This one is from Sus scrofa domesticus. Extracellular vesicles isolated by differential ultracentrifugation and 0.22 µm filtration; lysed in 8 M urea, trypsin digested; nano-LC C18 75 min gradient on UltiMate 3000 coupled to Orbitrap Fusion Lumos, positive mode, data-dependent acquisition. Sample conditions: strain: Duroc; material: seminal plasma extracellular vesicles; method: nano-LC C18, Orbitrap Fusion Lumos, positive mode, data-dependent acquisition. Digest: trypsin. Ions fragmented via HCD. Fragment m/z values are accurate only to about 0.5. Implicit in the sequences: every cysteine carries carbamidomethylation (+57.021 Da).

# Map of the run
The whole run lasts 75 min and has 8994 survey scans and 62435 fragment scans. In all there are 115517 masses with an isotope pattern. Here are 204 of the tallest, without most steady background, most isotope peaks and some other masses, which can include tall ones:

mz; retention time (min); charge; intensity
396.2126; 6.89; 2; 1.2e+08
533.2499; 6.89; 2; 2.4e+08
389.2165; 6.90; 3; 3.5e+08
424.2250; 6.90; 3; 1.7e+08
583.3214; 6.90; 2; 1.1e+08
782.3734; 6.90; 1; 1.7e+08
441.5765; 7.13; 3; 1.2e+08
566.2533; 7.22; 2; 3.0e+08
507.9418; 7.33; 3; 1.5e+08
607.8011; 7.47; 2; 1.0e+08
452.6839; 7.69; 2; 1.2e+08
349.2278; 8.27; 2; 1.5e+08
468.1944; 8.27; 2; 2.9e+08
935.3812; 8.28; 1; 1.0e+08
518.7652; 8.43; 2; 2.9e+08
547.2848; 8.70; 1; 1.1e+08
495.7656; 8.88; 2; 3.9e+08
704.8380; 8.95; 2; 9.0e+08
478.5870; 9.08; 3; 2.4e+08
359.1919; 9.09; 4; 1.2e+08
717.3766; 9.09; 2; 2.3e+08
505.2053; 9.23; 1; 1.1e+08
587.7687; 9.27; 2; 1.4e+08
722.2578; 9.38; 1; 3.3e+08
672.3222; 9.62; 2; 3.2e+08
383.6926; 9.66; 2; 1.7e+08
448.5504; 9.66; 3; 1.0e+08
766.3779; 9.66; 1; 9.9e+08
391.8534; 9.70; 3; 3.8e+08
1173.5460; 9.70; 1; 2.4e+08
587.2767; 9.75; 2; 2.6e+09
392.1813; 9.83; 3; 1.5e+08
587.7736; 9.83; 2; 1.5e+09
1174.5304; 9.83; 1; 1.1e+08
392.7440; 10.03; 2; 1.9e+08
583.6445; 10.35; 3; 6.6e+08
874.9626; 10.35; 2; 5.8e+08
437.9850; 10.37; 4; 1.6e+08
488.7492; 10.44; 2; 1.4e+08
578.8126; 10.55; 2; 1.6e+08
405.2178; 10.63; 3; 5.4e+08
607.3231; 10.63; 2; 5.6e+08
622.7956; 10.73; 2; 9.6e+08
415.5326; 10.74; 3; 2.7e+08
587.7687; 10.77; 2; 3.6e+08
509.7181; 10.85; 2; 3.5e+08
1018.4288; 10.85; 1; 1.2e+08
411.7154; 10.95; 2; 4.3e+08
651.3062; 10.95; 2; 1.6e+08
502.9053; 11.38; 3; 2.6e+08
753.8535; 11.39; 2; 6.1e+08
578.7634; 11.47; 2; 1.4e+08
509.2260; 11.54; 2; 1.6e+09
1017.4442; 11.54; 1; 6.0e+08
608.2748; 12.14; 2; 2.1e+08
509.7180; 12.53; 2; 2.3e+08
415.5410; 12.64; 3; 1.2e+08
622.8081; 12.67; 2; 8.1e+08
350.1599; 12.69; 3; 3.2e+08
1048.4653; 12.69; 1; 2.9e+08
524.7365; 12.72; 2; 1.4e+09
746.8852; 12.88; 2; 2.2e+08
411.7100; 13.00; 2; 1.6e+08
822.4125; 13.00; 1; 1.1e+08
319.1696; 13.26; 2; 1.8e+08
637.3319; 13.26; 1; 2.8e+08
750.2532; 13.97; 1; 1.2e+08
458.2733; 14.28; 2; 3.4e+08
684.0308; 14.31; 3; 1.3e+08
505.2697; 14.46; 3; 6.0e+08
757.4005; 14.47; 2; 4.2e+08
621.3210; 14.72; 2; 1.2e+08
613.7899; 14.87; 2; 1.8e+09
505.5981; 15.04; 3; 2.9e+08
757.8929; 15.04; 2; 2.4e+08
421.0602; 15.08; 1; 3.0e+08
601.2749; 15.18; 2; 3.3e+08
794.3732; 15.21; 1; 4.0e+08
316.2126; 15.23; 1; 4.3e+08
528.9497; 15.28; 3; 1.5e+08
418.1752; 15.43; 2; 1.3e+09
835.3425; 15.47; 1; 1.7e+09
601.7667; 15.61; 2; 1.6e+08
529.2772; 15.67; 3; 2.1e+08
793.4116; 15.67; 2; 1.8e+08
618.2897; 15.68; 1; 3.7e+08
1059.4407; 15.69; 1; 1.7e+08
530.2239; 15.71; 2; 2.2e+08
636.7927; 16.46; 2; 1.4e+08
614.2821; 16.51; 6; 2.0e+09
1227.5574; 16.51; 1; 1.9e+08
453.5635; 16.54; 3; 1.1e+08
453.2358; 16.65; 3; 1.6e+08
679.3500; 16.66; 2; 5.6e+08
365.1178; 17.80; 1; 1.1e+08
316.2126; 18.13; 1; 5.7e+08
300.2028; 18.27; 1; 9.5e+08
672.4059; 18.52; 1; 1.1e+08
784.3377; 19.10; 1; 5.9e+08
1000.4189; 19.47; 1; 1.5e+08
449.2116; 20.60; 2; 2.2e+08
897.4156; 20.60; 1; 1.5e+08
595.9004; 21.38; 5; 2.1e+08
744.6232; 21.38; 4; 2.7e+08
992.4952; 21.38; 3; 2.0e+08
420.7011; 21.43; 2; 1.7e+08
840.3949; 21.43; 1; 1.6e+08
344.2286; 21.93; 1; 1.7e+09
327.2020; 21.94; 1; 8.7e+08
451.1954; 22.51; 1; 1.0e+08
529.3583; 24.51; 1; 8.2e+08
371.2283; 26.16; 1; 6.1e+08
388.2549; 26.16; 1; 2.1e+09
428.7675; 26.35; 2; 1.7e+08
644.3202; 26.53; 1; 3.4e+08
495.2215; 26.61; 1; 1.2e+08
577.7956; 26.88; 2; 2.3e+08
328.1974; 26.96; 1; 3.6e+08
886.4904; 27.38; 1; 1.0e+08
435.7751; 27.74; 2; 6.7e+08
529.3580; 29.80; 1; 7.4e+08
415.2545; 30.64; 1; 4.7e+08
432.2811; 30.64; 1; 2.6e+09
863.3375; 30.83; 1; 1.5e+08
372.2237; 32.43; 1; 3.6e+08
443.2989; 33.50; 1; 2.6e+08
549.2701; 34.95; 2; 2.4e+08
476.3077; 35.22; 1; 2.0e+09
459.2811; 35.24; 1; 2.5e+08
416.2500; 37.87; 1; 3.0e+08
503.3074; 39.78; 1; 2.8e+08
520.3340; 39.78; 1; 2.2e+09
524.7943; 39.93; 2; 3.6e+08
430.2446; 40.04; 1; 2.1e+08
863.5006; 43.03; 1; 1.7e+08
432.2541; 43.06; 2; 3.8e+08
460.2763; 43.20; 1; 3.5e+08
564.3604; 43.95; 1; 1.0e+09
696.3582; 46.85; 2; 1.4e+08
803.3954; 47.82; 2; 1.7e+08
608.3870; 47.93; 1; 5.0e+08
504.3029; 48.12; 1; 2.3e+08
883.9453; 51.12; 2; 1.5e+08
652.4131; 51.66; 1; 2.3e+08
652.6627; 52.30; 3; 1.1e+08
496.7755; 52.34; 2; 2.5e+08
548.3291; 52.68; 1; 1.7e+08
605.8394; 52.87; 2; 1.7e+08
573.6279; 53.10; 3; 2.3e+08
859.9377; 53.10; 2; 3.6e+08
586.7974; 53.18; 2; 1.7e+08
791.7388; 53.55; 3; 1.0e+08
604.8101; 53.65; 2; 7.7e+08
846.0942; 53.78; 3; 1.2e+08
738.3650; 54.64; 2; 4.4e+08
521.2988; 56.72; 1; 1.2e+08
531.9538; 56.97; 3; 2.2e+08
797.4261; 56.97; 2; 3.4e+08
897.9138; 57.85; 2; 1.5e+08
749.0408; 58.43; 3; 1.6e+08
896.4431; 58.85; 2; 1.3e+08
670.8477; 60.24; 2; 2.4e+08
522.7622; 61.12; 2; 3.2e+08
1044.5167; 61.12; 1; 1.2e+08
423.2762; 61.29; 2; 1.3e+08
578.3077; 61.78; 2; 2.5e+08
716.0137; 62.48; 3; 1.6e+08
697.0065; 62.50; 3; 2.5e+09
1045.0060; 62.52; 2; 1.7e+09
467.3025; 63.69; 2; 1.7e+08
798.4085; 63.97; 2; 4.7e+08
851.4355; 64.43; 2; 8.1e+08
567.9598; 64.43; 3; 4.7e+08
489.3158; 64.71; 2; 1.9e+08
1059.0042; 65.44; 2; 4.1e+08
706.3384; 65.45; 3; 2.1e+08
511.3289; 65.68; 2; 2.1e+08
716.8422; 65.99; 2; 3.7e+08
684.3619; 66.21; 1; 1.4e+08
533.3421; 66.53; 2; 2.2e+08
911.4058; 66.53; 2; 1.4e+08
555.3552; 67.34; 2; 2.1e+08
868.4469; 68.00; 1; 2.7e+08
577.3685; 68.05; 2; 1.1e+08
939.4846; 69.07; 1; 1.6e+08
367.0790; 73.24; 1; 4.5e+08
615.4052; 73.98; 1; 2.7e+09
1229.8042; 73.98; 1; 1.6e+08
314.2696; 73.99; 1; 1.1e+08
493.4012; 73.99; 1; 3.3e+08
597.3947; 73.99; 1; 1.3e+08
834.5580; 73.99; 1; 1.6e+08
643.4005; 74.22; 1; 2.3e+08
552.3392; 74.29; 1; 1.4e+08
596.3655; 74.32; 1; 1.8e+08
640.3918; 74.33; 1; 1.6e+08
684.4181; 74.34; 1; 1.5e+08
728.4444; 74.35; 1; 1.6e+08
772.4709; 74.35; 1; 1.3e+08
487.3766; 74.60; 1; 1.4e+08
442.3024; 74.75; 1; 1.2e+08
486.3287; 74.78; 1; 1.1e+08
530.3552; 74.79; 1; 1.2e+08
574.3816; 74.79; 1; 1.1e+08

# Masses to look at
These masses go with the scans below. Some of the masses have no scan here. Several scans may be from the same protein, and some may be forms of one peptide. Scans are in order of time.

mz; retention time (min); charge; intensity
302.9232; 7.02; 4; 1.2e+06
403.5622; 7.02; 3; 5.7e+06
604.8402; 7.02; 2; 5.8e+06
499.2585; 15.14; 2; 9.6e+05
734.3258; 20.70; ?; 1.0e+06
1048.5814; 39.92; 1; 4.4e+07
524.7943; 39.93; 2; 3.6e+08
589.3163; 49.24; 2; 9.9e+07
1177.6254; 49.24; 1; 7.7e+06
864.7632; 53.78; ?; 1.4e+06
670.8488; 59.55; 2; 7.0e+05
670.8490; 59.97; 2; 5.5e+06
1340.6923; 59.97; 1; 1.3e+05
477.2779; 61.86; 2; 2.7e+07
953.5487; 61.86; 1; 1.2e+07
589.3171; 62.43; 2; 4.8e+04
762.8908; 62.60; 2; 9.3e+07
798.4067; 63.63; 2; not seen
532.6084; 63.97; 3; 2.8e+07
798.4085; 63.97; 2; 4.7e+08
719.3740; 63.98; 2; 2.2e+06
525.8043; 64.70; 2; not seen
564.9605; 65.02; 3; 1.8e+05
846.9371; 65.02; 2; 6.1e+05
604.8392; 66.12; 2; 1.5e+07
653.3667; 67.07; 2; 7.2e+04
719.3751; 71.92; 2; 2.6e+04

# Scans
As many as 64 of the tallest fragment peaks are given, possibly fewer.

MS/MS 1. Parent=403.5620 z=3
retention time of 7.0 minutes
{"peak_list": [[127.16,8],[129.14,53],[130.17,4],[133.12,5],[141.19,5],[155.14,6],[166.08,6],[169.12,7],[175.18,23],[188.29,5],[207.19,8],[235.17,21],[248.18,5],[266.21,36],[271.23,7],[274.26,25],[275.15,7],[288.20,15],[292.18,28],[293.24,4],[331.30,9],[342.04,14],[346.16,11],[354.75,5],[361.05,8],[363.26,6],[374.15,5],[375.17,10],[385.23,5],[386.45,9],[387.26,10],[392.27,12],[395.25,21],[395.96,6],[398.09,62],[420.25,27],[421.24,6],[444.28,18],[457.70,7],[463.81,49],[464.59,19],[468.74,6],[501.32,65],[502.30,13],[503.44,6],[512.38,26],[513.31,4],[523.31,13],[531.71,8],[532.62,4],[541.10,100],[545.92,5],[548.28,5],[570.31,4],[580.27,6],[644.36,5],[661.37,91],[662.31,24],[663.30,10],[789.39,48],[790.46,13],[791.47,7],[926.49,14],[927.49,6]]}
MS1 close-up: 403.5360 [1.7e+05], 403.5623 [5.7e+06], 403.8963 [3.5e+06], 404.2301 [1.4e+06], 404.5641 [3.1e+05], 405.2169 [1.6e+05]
Possible identities:
  ASPYEIIFLR 0.90
From: Major seminal plasma glycoprotein PSP-I (P35495)
Interpreted peaks:
  661.37 y5 or b6
  175.18 y1
  288.20 y2
  331.30 y5++ or b6++
  271.23 y2-NH3
  395.96 y6++

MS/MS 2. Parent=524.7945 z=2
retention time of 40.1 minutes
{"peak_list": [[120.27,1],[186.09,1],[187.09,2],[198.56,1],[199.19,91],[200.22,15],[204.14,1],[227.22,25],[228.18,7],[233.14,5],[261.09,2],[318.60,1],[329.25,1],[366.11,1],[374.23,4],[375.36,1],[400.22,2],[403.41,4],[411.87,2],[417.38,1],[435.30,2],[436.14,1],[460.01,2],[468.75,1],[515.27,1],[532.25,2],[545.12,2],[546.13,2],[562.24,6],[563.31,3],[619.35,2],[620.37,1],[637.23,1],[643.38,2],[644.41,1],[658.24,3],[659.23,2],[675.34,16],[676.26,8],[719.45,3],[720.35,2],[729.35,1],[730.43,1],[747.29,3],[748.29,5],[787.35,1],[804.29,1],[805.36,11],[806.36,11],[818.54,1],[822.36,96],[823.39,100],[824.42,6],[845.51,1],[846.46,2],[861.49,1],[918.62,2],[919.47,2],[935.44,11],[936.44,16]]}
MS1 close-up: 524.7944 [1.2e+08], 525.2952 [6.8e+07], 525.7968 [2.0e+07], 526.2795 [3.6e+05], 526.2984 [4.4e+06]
Possible identities:
  IIFLRDSQG 0.99
From: Major seminal plasma glycoprotein PSP-I (P35495)
Interpreted peaks:
  822.36 y7
  199.19 a2
  227.22 b2
  675.34 y6
  805.36 y7-NH3
  935.44 y8
  676.26 y6 13C
  562.24 y5
  374.23 b3
  658.24 y6-NH3
  411.87 y7++
  375.36 b3 13C

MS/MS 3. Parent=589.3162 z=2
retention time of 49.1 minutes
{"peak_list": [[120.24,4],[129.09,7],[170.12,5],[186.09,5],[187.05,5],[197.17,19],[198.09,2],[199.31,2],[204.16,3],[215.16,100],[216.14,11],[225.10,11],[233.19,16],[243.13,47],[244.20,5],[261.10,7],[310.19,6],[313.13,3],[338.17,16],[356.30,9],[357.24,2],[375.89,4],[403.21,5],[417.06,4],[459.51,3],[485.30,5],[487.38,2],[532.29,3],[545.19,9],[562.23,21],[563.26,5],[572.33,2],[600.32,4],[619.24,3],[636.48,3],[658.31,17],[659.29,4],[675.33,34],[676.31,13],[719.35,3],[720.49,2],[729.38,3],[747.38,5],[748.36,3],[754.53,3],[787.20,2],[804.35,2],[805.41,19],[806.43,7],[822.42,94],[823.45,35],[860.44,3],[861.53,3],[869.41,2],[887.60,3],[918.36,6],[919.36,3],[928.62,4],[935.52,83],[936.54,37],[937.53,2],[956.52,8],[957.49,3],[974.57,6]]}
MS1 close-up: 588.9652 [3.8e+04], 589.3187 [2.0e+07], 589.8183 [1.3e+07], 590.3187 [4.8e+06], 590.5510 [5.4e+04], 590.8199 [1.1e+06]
Against scan 2, the neutral mass is about 129.04 Da heavier. Recurring here: scan 2's y5, y6, y7 and y8. Shifted by that mass: that scan's b2 to 356.30 (b3 here).
Possible identities:
  EIIFLRDSQG 0.99
From: Major seminal plasma glycoprotein PSP-I (P35495)
Interpreted peaks:
  215.16 a2
  822.42 y7
  935.52 y8
  243.13 b2
  936.54 y8 13C
  823.45 y7 13C
  675.33 y6
  562.23 y5
  805.41 y7-NH3
  658.31 y6-NH3
  338.17 b3-H2O
  676.31 y6 13C
  225.10 b2-H2O
  356.30 b3
  545.19 y5-NH3
  956.52 b8-H2O
  806.43 y7-NH3 13C
  974.57 b8
  187.05 y2-NH3
  186.09 y2-H2O
  485.30 b4-H2O
  563.26 y5 13C
  659.29 y6-NH3 13C
  120.24 imm. F
  754.53 b6-H2O
  204.16 y2
  887.60 b7
  869.41 b7-H2O
  804.35 y7-H2O
  357.24 b3 13C

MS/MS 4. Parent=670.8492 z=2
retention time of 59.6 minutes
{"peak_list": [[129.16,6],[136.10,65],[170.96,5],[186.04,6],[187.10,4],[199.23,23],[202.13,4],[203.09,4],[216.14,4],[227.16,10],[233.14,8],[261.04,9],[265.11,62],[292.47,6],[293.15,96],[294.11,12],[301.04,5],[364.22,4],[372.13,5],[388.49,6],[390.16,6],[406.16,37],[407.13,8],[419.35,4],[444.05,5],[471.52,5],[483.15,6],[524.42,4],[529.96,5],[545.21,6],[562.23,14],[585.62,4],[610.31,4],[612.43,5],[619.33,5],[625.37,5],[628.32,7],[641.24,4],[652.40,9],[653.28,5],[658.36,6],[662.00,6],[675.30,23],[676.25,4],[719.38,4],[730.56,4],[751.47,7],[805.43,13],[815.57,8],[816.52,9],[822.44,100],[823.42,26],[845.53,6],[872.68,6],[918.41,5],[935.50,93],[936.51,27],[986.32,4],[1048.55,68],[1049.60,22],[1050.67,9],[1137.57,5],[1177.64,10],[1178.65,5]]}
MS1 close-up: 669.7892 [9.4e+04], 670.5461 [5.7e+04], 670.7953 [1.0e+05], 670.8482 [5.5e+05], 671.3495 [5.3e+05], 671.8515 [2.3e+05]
Compared with scan 3, the neutral mass is about 163.07 Da heavier. Shared peaks include that scan's y5, y6, y7 and y8. Shifted by that mass: scan 3's b8 to 1137.57 (b9 here).
Possible identities:
  YEIIFLRDSQG 0.99
From: Major seminal plasma glycoprotein PSP-I (P35495)
Interpreted peaks:
  822.44 y7
  293.15 b2
  935.50 y8
  1048.55 y9
  265.11 a2
  406.16 y4 or b3
  936.51 y8 13C
  823.42 y7 13C
  675.30 y6
  1049.60 y9 13C
  562.23 y5
  805.43 y7-NH3
  1177.64 y10
  751.47 a6
  545.21 y5-NH3
  662.00 precursor-H2O++
  658.36 y6-NH3
  186.04 y2-H2O
  1178.65 y10 13C
  1137.57 b9
  676.25 y6 13C

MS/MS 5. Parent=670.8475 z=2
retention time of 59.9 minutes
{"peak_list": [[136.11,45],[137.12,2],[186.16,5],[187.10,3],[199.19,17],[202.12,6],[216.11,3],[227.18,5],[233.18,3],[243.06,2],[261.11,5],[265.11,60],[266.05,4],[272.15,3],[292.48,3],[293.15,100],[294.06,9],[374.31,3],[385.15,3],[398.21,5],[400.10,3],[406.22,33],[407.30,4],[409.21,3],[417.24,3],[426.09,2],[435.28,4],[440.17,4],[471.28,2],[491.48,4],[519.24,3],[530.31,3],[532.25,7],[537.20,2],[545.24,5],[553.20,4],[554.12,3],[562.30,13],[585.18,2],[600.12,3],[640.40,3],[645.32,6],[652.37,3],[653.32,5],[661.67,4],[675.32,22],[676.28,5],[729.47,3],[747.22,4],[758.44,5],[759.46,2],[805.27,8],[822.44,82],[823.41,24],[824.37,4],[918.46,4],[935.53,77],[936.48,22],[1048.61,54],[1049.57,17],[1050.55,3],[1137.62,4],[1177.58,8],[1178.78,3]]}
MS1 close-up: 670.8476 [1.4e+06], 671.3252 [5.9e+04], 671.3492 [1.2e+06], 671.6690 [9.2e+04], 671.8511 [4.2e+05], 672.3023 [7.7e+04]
Same precursor as scan 4 and at about the same time. Recurring here: scan 4's b2, b9, y5, y6, y7, y8, y9 and y10.
Possible identities:
  YEIIFLRDSQG 0.99
From: Major seminal plasma glycoprotein PSP-I (P35495)
Interpreted peaks:
  293.15 b2
  822.44 y7
  935.53 y8
  265.11 a2
  1048.61 y9
  406.22 y4 or b3
  823.41 y7 13C
  936.48 y8 13C
  675.32 y6
  1049.57 y9 13C
  562.30 y5
  1177.58 y10
  186.16 y2-H2O
  545.24 y5-NH3
  676.28 y6 13C
  1137.62 b9
  1050.55 b8
  519.24 b4

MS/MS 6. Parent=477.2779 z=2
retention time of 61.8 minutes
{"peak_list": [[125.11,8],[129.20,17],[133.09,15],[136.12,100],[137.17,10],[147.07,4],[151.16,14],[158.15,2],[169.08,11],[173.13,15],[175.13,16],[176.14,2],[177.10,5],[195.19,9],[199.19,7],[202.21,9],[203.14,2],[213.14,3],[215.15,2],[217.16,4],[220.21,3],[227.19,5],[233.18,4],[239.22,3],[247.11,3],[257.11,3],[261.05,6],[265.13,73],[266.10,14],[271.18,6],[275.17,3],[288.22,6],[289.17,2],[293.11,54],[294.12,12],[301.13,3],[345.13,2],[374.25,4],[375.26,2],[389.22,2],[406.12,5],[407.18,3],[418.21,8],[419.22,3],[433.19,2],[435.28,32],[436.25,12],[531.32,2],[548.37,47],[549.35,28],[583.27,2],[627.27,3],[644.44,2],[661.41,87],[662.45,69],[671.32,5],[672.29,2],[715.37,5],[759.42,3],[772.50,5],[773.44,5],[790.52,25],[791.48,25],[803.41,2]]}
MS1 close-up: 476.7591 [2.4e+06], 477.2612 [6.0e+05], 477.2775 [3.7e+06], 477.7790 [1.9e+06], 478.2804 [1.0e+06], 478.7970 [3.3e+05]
Against scan 5, this peptide measures about 387.14 Da lighter. Recurring here: that scan's b2. Shifted by that mass: that scan's y5 to 175.13 (y1 here), y6 to 288.22 (y2 here), y7 to 435.28 (y3 here), y8 to 548.37 (y4 here), y9 to 661.41 (y5 here).
Possible identities:
  YEIIFLR 0.99
From: Major seminal plasma glycoprotein PSP-I (P35495)
Interpreted peaks:
  661.41 y5
  265.13 a2
  293.11 b2
  548.37 y4
  435.28 y3
  790.52 y6
  175.13 y1
  436.25 y3 13C
  418.21 y3-NH3
  271.18 y2-NH3
  288.22 y2
  773.44 y6-NH3
  772.50 y6-H2O
  406.12 b3
  419.22 y3-NH3 13C
  275.17 b2-H2O
  158.15 y1-NH3

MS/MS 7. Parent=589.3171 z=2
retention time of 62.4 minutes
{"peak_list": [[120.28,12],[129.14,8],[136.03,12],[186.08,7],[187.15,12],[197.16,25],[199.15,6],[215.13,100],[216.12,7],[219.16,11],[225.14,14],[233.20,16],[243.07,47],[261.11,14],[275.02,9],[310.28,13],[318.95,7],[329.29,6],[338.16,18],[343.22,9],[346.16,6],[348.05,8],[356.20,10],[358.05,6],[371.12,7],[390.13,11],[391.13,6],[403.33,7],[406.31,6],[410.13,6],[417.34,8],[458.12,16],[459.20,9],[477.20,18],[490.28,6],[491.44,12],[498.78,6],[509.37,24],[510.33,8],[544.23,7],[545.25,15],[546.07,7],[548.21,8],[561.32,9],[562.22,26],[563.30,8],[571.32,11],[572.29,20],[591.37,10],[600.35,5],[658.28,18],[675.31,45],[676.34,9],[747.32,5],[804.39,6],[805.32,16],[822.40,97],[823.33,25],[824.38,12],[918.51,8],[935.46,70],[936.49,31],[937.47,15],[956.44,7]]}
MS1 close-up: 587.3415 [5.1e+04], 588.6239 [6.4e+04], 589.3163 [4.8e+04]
The same precursor as scan 3, but 13 min later. The peaks in common include that scan's b2, b3, y5, y6, y7 and y8.
Possible identities:
  EIIFLRDSQG 0.99
From: Major seminal plasma glycoprotein PSP-I (P35495)
Interpreted peaks:
  215.13 a2
  822.40 y7
  935.46 y8
  243.07 b2
  675.31 y6
  936.49 y8 13C
  562.22 y5
  823.33 y7 13C
  338.16 b3-H2O
  658.28 y6-NH3
  805.32 y7-NH3
  545.25 y5-NH3
  225.14 b2-H2O
  356.20 b3
  676.34 y6 13C
  563.30 y5 13C
  918.51 y8-NH3
  186.08 y2-H2O
  546.07 y5-NH3 13C
  956.44 b8-H2O
  544.23 y5-H2O
  804.39 y7-H2O

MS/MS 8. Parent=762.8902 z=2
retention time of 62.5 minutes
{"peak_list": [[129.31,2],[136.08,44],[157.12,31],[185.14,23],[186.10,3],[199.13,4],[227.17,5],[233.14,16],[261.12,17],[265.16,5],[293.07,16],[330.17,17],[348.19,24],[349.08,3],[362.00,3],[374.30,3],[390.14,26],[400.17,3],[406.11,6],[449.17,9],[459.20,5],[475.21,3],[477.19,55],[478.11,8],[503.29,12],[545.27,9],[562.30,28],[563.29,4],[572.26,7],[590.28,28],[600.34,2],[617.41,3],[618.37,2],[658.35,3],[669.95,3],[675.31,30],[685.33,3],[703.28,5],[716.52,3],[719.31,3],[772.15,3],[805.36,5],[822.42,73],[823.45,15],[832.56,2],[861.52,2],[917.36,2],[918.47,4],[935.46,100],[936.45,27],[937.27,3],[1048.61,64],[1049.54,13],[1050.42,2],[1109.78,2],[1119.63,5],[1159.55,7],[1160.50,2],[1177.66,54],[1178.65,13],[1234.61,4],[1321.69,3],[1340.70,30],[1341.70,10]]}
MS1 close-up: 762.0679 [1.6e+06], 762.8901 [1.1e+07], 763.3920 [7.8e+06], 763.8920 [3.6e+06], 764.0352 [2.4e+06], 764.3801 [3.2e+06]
Against scan 4, the neutral mass is about 184.08 Da heavier. Recurring here: that scan's y5, y6, y7, y8, y9 and y10. Shifted by that mass: that scan's b2 to 477.19 (b4 here), b9 to 1321.69 (b11 here).
Possible identities:
  SPYEIIFLRDSQG 0.99
From: Major seminal plasma glycoprotein PSP-I (P35495)
Interpreted peaks:
  935.46 y8
  822.42 y7
  1048.61 y9
  477.19 b4
  1177.66 y10
  136.08 imm. Y
  157.12 a2
  675.31 y6
  1340.70 y11
  562.30 y5
  590.28 b5
  936.45 y8 13C
  348.19 b3
  185.14 b2
  330.17 b3-H2O
  823.45 y7 13C
  1049.54 y9 13C
  1178.65 y10 13C
  1341.70 y11 13C
  545.27 y5-NH3
  449.17 a4
  478.11 b4 13C
  572.26 b5-H2O
  1159.55 y10-H2O
  406.11 y4
  703.28 b6
  1119.63 b9
  459.20 b4-H2O
  805.36 y7-NH3
  563.29 y5 13C
  918.47 y8-NH3
  1234.61 b10
  658.35 y6-NH3
  1321.69 b11
  719.31 y12++
  685.33 b6-H2O
  1160.50 y10-H2O 13C
  832.56 b7-H2O

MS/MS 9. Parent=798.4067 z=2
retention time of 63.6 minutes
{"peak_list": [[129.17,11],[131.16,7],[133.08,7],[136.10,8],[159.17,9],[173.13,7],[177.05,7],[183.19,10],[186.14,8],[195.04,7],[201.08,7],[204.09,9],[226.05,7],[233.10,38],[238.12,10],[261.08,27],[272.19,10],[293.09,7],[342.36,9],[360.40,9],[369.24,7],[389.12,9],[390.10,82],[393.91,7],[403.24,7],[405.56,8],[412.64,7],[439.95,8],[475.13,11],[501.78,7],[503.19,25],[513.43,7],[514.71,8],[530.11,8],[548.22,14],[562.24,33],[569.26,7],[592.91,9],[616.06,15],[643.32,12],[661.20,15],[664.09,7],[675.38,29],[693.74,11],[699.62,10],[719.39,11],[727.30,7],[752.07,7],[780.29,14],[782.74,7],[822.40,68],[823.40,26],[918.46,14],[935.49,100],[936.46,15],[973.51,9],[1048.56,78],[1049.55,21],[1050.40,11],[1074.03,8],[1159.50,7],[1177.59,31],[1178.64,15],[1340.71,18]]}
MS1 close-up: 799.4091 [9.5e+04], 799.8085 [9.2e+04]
Relative to scan 8, this peptide measures about 71.03 Da heavier. Shared peaks include scan 8's y5, y6, y7, y8, y9, y10, y11 and y12++. Shifted by that mass: scan 8's b4 to 548.22 (b5 here), b5 to 661.20 (b6 here).
Possible identities:
  ASPYEIIFLRDSQG 0.99
From: Major seminal plasma glycoprotein PSP-I (P35495)
Interpreted peaks:
  935.49 y8
  1048.56 y9
  822.40 y7
  562.24 y5
  1177.59 y10
  675.38 y6
  823.40 y7 13C
  1049.55 y9 13C
  1340.71 y11
  936.46 y8 13C
  1178.64 y10 13C
  661.20 b6
  918.46 y8-NH3
  548.22 b5
  643.32 b6-H2O
  719.39 y12++
  238.12 b3-H2O
  159.17 b2
  389.12 y4-NH3
  204.09 y2
  530.11 b5-H2O
  186.14 y2-H2O
  136.10 imm. Y
  131.16 a2
  1159.50 y10-H2O

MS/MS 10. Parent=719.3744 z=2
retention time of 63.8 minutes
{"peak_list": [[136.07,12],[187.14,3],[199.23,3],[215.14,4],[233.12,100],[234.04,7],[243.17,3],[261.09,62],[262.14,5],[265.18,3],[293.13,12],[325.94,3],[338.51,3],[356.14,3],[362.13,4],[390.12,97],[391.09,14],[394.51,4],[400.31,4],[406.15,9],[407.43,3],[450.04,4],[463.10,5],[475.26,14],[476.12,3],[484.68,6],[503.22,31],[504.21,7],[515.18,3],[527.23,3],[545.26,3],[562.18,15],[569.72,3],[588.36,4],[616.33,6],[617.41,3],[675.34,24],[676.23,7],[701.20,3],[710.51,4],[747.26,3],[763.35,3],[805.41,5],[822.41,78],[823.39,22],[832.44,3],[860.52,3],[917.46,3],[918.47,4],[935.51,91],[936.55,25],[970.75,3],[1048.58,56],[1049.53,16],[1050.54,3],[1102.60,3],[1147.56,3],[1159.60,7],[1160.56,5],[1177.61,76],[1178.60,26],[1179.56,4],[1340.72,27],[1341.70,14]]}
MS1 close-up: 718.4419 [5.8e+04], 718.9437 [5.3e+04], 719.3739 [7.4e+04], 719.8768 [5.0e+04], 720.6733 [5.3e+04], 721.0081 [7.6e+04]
Compared with scan 8, the neutral mass is about 87.03 Da lighter. Shared peaks include scan 8's y4, y5, y6, y7, y8, y9, y10 and y11. Moved by the same mass: that scan's b3 to 261.09 (b2 here), b4 to 390.12 (b3 here), b5 to 503.22 (b4 here), b6 to 616.33 (b5 here), b10 to 1147.56 (b9 here).
Possible identities:
  PYEIIFLRDSQG 0.99
From: Major seminal plasma glycoprotein PSP-I (P35495)
Interpreted peaks:
  233.12 a2
  390.12 b3
  935.51 y8
  822.41 y7
  1177.61 y10
  261.09 b2
  1048.58 y9
  503.22 b4
  1340.72 y11
  1178.60 y10 13C
  936.55 y8 13C
  675.34 y6
  823.39 y7 13C
  1049.53 y9 13C
  562.18 y5
  391.09 b3 13C
  1341.70 y11 13C
  475.26 a4
  136.07 imm. Y
  406.15 y4
  676.23 y6 13C
  504.21 b4 13C
  1159.60 y10-H2O
  616.33 b5
  805.41 y7-NH3
  710.51 precursor-H2O++
  918.47 y8-NH3
  362.13 a3
  588.36 a5
  243.17 b2-H2O
  1147.56 b9
  545.26 y5-NH3
  187.14 y2-NH3
  763.35 b6
  917.46 y8-H2O
  617.41 b5 13C

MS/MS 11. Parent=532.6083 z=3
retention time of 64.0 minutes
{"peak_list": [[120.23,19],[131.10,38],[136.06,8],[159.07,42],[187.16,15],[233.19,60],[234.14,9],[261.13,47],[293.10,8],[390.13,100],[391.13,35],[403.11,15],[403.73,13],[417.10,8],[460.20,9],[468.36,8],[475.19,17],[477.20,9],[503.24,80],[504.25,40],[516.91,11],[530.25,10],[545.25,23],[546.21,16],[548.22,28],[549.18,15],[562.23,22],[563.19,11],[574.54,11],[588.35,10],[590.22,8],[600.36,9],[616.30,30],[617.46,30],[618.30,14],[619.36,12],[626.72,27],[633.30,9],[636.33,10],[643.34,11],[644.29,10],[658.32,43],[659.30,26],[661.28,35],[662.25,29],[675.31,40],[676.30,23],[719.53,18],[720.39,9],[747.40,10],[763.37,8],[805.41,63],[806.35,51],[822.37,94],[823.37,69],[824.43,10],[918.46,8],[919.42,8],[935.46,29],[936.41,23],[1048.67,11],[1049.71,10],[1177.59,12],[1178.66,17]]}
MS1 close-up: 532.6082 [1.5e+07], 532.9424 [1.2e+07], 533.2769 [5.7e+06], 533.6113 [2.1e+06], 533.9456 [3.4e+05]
The same neutral mass as scan 9, in a different charge state and at about the same time. The peaks in common include scan 9's b6, y5, y6, y7, y8, y9, y10 and y12++.
Possible identities:
  ASPYEIIFLRDSQG 0.99
From: Major seminal plasma glycoprotein PSP-I (P35495)
Interpreted peaks:
  822.37 y7
  658.32 y6-NH3
  159.07 b2
  675.31 y6
  131.10 a2
  661.28 b6
  935.46 y8
  548.22 b5
  545.25 y5-NH3
  676.30 y6 13C
  562.23 y5
  719.53 y12++
  1177.59 y10
  1048.67 y9
  643.34 b6-H2O
  563.19 y5 13C
  530.25 b5-H2O
  633.30 a6
  468.36 y8++
  136.06 imm. Y
  918.46 y8-NH3
  763.37 y13++

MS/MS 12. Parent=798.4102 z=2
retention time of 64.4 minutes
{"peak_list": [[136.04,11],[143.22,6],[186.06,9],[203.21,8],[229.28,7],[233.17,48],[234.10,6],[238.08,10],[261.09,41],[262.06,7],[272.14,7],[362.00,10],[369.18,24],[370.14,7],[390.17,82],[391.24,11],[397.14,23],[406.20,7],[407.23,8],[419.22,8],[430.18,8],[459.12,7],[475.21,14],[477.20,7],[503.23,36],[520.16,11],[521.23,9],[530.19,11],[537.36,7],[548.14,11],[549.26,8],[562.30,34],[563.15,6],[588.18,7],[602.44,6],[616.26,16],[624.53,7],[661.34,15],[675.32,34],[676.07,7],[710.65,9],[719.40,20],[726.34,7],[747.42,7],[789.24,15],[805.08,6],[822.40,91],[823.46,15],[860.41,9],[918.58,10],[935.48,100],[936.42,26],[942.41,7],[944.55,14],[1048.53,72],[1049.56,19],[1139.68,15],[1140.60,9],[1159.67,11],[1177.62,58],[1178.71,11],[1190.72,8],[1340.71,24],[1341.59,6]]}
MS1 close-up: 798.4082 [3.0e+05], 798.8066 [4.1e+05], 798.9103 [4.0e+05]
Same neutral mass as scan 11, in a different charge state and at about the same time. Recurring here: scan 11's b6, y5, y6, y7, y8, y9, y10 and y12++.
Possible identities:
  ASPYEIIFLRDSQG 0.99
From: Major seminal plasma glycoprotein PSP-I (P35495)
Interpreted peaks:
  935.48 y8
  822.40 y7
  1048.53 y9
  1177.62 y10
  675.32 y6
  562.30 y5
  936.42 y8 13C
  1340.71 y11
  719.40 y12++
  1049.56 y9 13C
  789.24 precursor-H2O++
  823.46 y7 13C
  661.34 b6
  1178.71 y10 13C
  530.19 b5-H2O
  548.14 b5
  520.16 a5
  1159.67 y10-H2O
  136.04 imm. Y
  238.08 b3-H2O
  186.06 y2-H2O
  419.22 b4
  1190.72 b10
  406.20 y4
  563.15 y5 13C
  1341.59 y11 13C

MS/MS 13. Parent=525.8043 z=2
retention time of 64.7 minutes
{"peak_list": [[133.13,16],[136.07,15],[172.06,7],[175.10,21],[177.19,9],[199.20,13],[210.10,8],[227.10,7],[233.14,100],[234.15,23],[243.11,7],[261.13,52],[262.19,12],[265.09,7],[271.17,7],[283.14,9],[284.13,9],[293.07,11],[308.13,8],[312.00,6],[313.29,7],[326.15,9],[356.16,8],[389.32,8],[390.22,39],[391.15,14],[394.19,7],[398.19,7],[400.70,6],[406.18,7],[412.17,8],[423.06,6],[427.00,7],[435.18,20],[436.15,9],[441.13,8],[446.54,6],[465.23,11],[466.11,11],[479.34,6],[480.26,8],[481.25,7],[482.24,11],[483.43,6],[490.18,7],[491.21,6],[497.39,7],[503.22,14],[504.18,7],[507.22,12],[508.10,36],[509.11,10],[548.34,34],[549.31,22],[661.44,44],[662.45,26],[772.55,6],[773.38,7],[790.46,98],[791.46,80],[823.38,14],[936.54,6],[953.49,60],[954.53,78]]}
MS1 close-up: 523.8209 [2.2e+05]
Compared with scan 6, this peptide measures about 97.05 Da heavier. The peaks in common include that scan's y1, y3, y4, y5 and y6. Moved by the same mass: that scan's b2 to 390.22 (b3 here), b3 to 503.22 (b4 here).
Possible identities:
  PYEIIFLR 0.99
From: Major seminal plasma glycoprotein PSP-I (P35495)
Interpreted peaks:
  233.14 a2
  790.46 y6
  953.49 y7
  261.13 b2
  661.44 y5
  390.22 b3
  548.34 y4
  175.10 y1
  435.18 y3
  136.07 imm. Y
  391.15 b3 13C
  503.22 b4
  243.11 b2-H2O
  271.17 y2-NH3
  773.38 y6-NH3
  936.54 y7-NH3
  772.55 y6-H2O

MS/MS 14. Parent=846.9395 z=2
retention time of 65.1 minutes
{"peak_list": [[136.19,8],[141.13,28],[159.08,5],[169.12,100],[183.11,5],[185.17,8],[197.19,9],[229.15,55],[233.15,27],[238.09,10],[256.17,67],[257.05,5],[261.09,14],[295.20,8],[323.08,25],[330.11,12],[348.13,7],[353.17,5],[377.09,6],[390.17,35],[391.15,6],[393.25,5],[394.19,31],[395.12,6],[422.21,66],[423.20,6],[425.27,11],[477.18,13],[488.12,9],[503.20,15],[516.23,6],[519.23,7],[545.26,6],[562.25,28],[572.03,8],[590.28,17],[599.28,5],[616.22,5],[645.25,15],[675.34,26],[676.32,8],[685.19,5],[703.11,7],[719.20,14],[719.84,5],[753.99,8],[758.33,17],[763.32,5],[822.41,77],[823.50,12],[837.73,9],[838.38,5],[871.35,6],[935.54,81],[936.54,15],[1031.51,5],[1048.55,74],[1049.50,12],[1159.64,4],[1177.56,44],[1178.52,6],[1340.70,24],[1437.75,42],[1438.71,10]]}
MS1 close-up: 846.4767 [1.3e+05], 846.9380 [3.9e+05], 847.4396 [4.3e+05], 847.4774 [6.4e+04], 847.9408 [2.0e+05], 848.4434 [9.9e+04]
Against scan 12, this peptide measures about 97.06 Da heavier. The peaks in common include that scan's y5, y6, y7, y8, y9, y10, y11 and y12++. Shifted by that mass: scan 12's b4 to 516.23 (b5 here), b5 to 645.25 (b6 here), b6 to 758.33 (b7 here).
Possible identities:
  PASPYEIIFLRDSQG 0.99
From: Major seminal plasma glycoprotein PSP-I (P35495)
Interpreted peaks:
  169.12 b2
  935.54 y8
  822.41 y7
  1048.55 y9
  256.17 b3
  1177.56 y10
  1437.75 y12
  141.13 a2
  562.25 y5
  675.34 y6
  1340.70 y11
  758.33 b7
  645.25 b6
  936.54 y8 13C
  1049.50 y9 13C
  823.50 y7 13C
  1438.71 y12 13C
  238.09 b3-H2O
  837.73 precursor-H2O++
  676.32 y6 13C
  136.19 imm. Y
  753.99 y13-H2O++
  1178.52 y10 13C
  516.23 b5
  545.26 y5-NH3
  871.35 b8
  1031.51 y9-NH3
  353.17 b4
  719.84 y12++
  1159.64 y10-H2O

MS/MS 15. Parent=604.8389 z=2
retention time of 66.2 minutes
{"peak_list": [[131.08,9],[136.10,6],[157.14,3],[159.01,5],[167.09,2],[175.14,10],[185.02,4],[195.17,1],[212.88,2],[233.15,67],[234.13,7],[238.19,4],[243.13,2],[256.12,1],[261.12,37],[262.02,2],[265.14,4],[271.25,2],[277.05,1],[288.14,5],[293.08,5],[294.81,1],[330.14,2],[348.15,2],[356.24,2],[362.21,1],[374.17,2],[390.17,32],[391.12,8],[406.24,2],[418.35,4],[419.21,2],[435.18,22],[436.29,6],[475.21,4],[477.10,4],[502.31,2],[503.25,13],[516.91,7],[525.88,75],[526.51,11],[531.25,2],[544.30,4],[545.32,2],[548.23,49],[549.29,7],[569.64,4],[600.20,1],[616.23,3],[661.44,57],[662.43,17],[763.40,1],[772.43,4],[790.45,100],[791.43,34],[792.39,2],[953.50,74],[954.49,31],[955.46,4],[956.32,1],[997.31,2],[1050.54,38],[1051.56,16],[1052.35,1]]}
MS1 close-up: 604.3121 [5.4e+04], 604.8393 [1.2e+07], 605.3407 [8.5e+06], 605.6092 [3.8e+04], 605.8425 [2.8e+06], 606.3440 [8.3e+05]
Against scan 13, the neutral mass is about 158.07 Da heavier. The peaks in common include that scan's y1, y3, y5, y6 and y7.
Possible identities:
  ASPYEIIFLR 0.99
From: Major seminal plasma glycoprotein PSP-I (P35495)
Interpreted peaks:
  790.45 y6
  525.88 y8++
  953.50 y7
  661.44 y5
  548.23 b5 or y4
  1050.54 y8
  791.43 y6 13C
  954.49 y7 13C
  435.18 y3
  662.43 y5 13C
  1051.56 y8 13C
  175.14 y1
  131.08 a2
  136.10 imm. Y
  436.29 y3 13C
  288.14 y2
  159.01 b2
  772.43 y6-H2O
  418.35 y3-NH3
  238.19 b3-H2O
  157.14 y1-H2O
  271.25 y2-NH3
  256.12 b3

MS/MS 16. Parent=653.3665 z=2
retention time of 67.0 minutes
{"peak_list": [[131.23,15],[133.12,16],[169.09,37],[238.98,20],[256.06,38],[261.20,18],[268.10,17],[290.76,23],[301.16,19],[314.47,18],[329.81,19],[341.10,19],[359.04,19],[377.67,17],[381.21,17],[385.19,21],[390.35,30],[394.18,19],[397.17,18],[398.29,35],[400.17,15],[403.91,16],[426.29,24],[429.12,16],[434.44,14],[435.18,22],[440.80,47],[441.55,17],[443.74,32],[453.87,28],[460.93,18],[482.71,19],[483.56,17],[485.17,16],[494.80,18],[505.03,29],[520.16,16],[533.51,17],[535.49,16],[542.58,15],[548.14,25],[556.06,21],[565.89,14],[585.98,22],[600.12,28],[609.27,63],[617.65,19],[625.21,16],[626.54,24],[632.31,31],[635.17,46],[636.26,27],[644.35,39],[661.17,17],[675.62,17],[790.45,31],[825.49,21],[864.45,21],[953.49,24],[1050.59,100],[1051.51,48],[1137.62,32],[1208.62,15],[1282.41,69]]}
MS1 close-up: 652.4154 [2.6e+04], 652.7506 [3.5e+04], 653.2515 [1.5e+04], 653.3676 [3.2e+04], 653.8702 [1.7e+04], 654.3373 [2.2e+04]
Compared with scan 15, this peptide measures about 97.06 Da heavier. Shared peaks include that scan's y3, y6, y7 and y8. Moved by the same mass: that scan's b2 to 256.06 (b3 here).
Possible identities:
  PASPYEIIFLR 0.99
From: Major seminal plasma glycoprotein PSP-I (P35495)
Interpreted peaks:
  1050.59 y8
  1051.51 y8 13C
  644.35 precursor-H2O++
  256.06 b3
  169.09 b2
  1137.62 y9
  790.45 y6
  953.49 y7
  435.18 y3
  1208.62 y10

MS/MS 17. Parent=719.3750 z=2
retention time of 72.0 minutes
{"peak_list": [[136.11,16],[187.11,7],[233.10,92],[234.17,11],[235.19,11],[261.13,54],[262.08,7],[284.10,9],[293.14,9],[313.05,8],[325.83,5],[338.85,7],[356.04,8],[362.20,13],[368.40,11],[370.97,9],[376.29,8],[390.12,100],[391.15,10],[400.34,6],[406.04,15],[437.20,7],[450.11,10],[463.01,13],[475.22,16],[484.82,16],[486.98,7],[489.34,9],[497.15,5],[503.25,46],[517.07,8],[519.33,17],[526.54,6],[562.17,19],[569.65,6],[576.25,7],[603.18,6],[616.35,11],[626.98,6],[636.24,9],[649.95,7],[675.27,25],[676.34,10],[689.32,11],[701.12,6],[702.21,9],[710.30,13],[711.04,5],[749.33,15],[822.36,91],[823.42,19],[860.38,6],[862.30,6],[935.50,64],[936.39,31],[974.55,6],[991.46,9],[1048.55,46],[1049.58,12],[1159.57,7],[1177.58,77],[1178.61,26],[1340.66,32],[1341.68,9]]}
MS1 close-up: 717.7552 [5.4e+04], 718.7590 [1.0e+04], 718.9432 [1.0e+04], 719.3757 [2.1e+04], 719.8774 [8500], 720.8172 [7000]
Same precursor as scan 10, but 8 min later. The peaks in common include that scan's y4, y5, y6, y7, y8, y9, y10 and y11.
Possible identities:
  PYEIIFLRDSQG 0.99
From: Major seminal plasma glycoprotein PSP-I (P35495)
Interpreted peaks:
  390.12 b3
  233.10 a2
  822.36 y7
  1177.58 y10
  935.50 y8
  261.13 b2
  1048.55 y9
  503.25 b4
  1340.66 y11
  936.39 y8 13C
  1178.61 y10 13C
  675.27 y6
  562.17 y5
  823.42 y7 13C
  136.11 imm. Y
  475.22 a4
  406.04 y4
  362.20 a3
  710.30 precursor-H2O++
  1049.58 y9 13C
  616.35 b5
  391.15 b3 13C
  676.34 y6 13C
  1341.68 y11 13C
  1159.57 y10-H2O
  187.11 y2-NH3

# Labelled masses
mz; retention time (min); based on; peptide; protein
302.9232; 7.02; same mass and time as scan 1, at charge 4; ASPYEIIFLR; Major seminal plasma glycoprotein PSP-I (P35495)
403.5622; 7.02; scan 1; ASPYEIIFLR; Major seminal plasma glycoprotein PSP-I (P35495)
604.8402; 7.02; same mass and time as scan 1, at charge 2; ASPYEIIFLR; Major seminal plasma glycoprotein PSP-I (P35495)
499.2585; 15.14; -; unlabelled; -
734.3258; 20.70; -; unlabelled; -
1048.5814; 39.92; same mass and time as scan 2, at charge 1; IIFLRDSQG; Major seminal plasma glycoprotein PSP-I (P35495)
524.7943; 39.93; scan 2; IIFLRDSQG; Major seminal plasma glycoprotein PSP-I (P35495)
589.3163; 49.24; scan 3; EIIFLRDSQG; Major seminal plasma glycoprotein PSP-I (P35495)
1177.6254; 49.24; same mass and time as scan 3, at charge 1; EIIFLRDSQG; Major seminal plasma glycoprotein PSP-I (P35495)
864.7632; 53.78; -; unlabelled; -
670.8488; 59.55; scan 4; YEIIFLRDSQG; Major seminal plasma glycoprotein PSP-I (P35495)
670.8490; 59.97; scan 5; YEIIFLRDSQG; Major seminal plasma glycoprotein PSP-I (P35495)
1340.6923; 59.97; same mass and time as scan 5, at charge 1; YEIIFLRDSQG; Major seminal plasma glycoprotein PSP-I (P35495)
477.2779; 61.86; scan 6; YEIIFLR; Major seminal plasma glycoprotein PSP-I (P35495)
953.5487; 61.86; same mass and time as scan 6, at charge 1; YEIIFLR; Major seminal plasma glycoprotein PSP-I (P35495)
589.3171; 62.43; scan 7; EIIFLRDSQG; Major seminal plasma glycoprotein PSP-I (P35495)
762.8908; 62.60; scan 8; SPYEIIFLRDSQG; Major seminal plasma glycoprotein PSP-I (P35495)
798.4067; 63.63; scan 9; ASPYEIIFLRDSQG; Major seminal plasma glycoprotein PSP-I (P35495)
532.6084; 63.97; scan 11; ASPYEIIFLRDSQG; Major seminal plasma glycoprotein PSP-I (P35495)
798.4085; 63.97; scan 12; ASPYEIIFLRDSQG; Major seminal plasma glycoprotein PSP-I (P35495)
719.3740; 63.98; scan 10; PYEIIFLRDSQG; Major seminal plasma glycoprotein PSP-I (P35495)
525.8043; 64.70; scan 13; PYEIIFLR; Major seminal plasma glycoprotein PSP-I (P35495)
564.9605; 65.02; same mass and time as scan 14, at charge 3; PASPYEIIFLRDSQG; Major seminal plasma glycoprotein PSP-I (P35495)
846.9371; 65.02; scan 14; PASPYEIIFLRDSQG; Major seminal plasma glycoprotein PSP-I (P35495)
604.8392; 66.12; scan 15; ASPYEIIFLR; Major seminal plasma glycoprotein PSP-I (P35495)
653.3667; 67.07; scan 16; PASPYEIIFLR; Major seminal plasma glycoprotein PSP-I (P35495)
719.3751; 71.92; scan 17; PYEIIFLRDSQG; Major seminal plasma glycoprotein PSP-I (P35495)

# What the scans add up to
- Scans 1, 2, 3, 4, 5, 6, 7, 8, 9, 10, 11, 12, 13, 14, 15, 16 and 17: 11 peptides of Major seminal plasma glycoprotein PSP-I (P35495). These scans cover residues 119-133 of its 133 residues.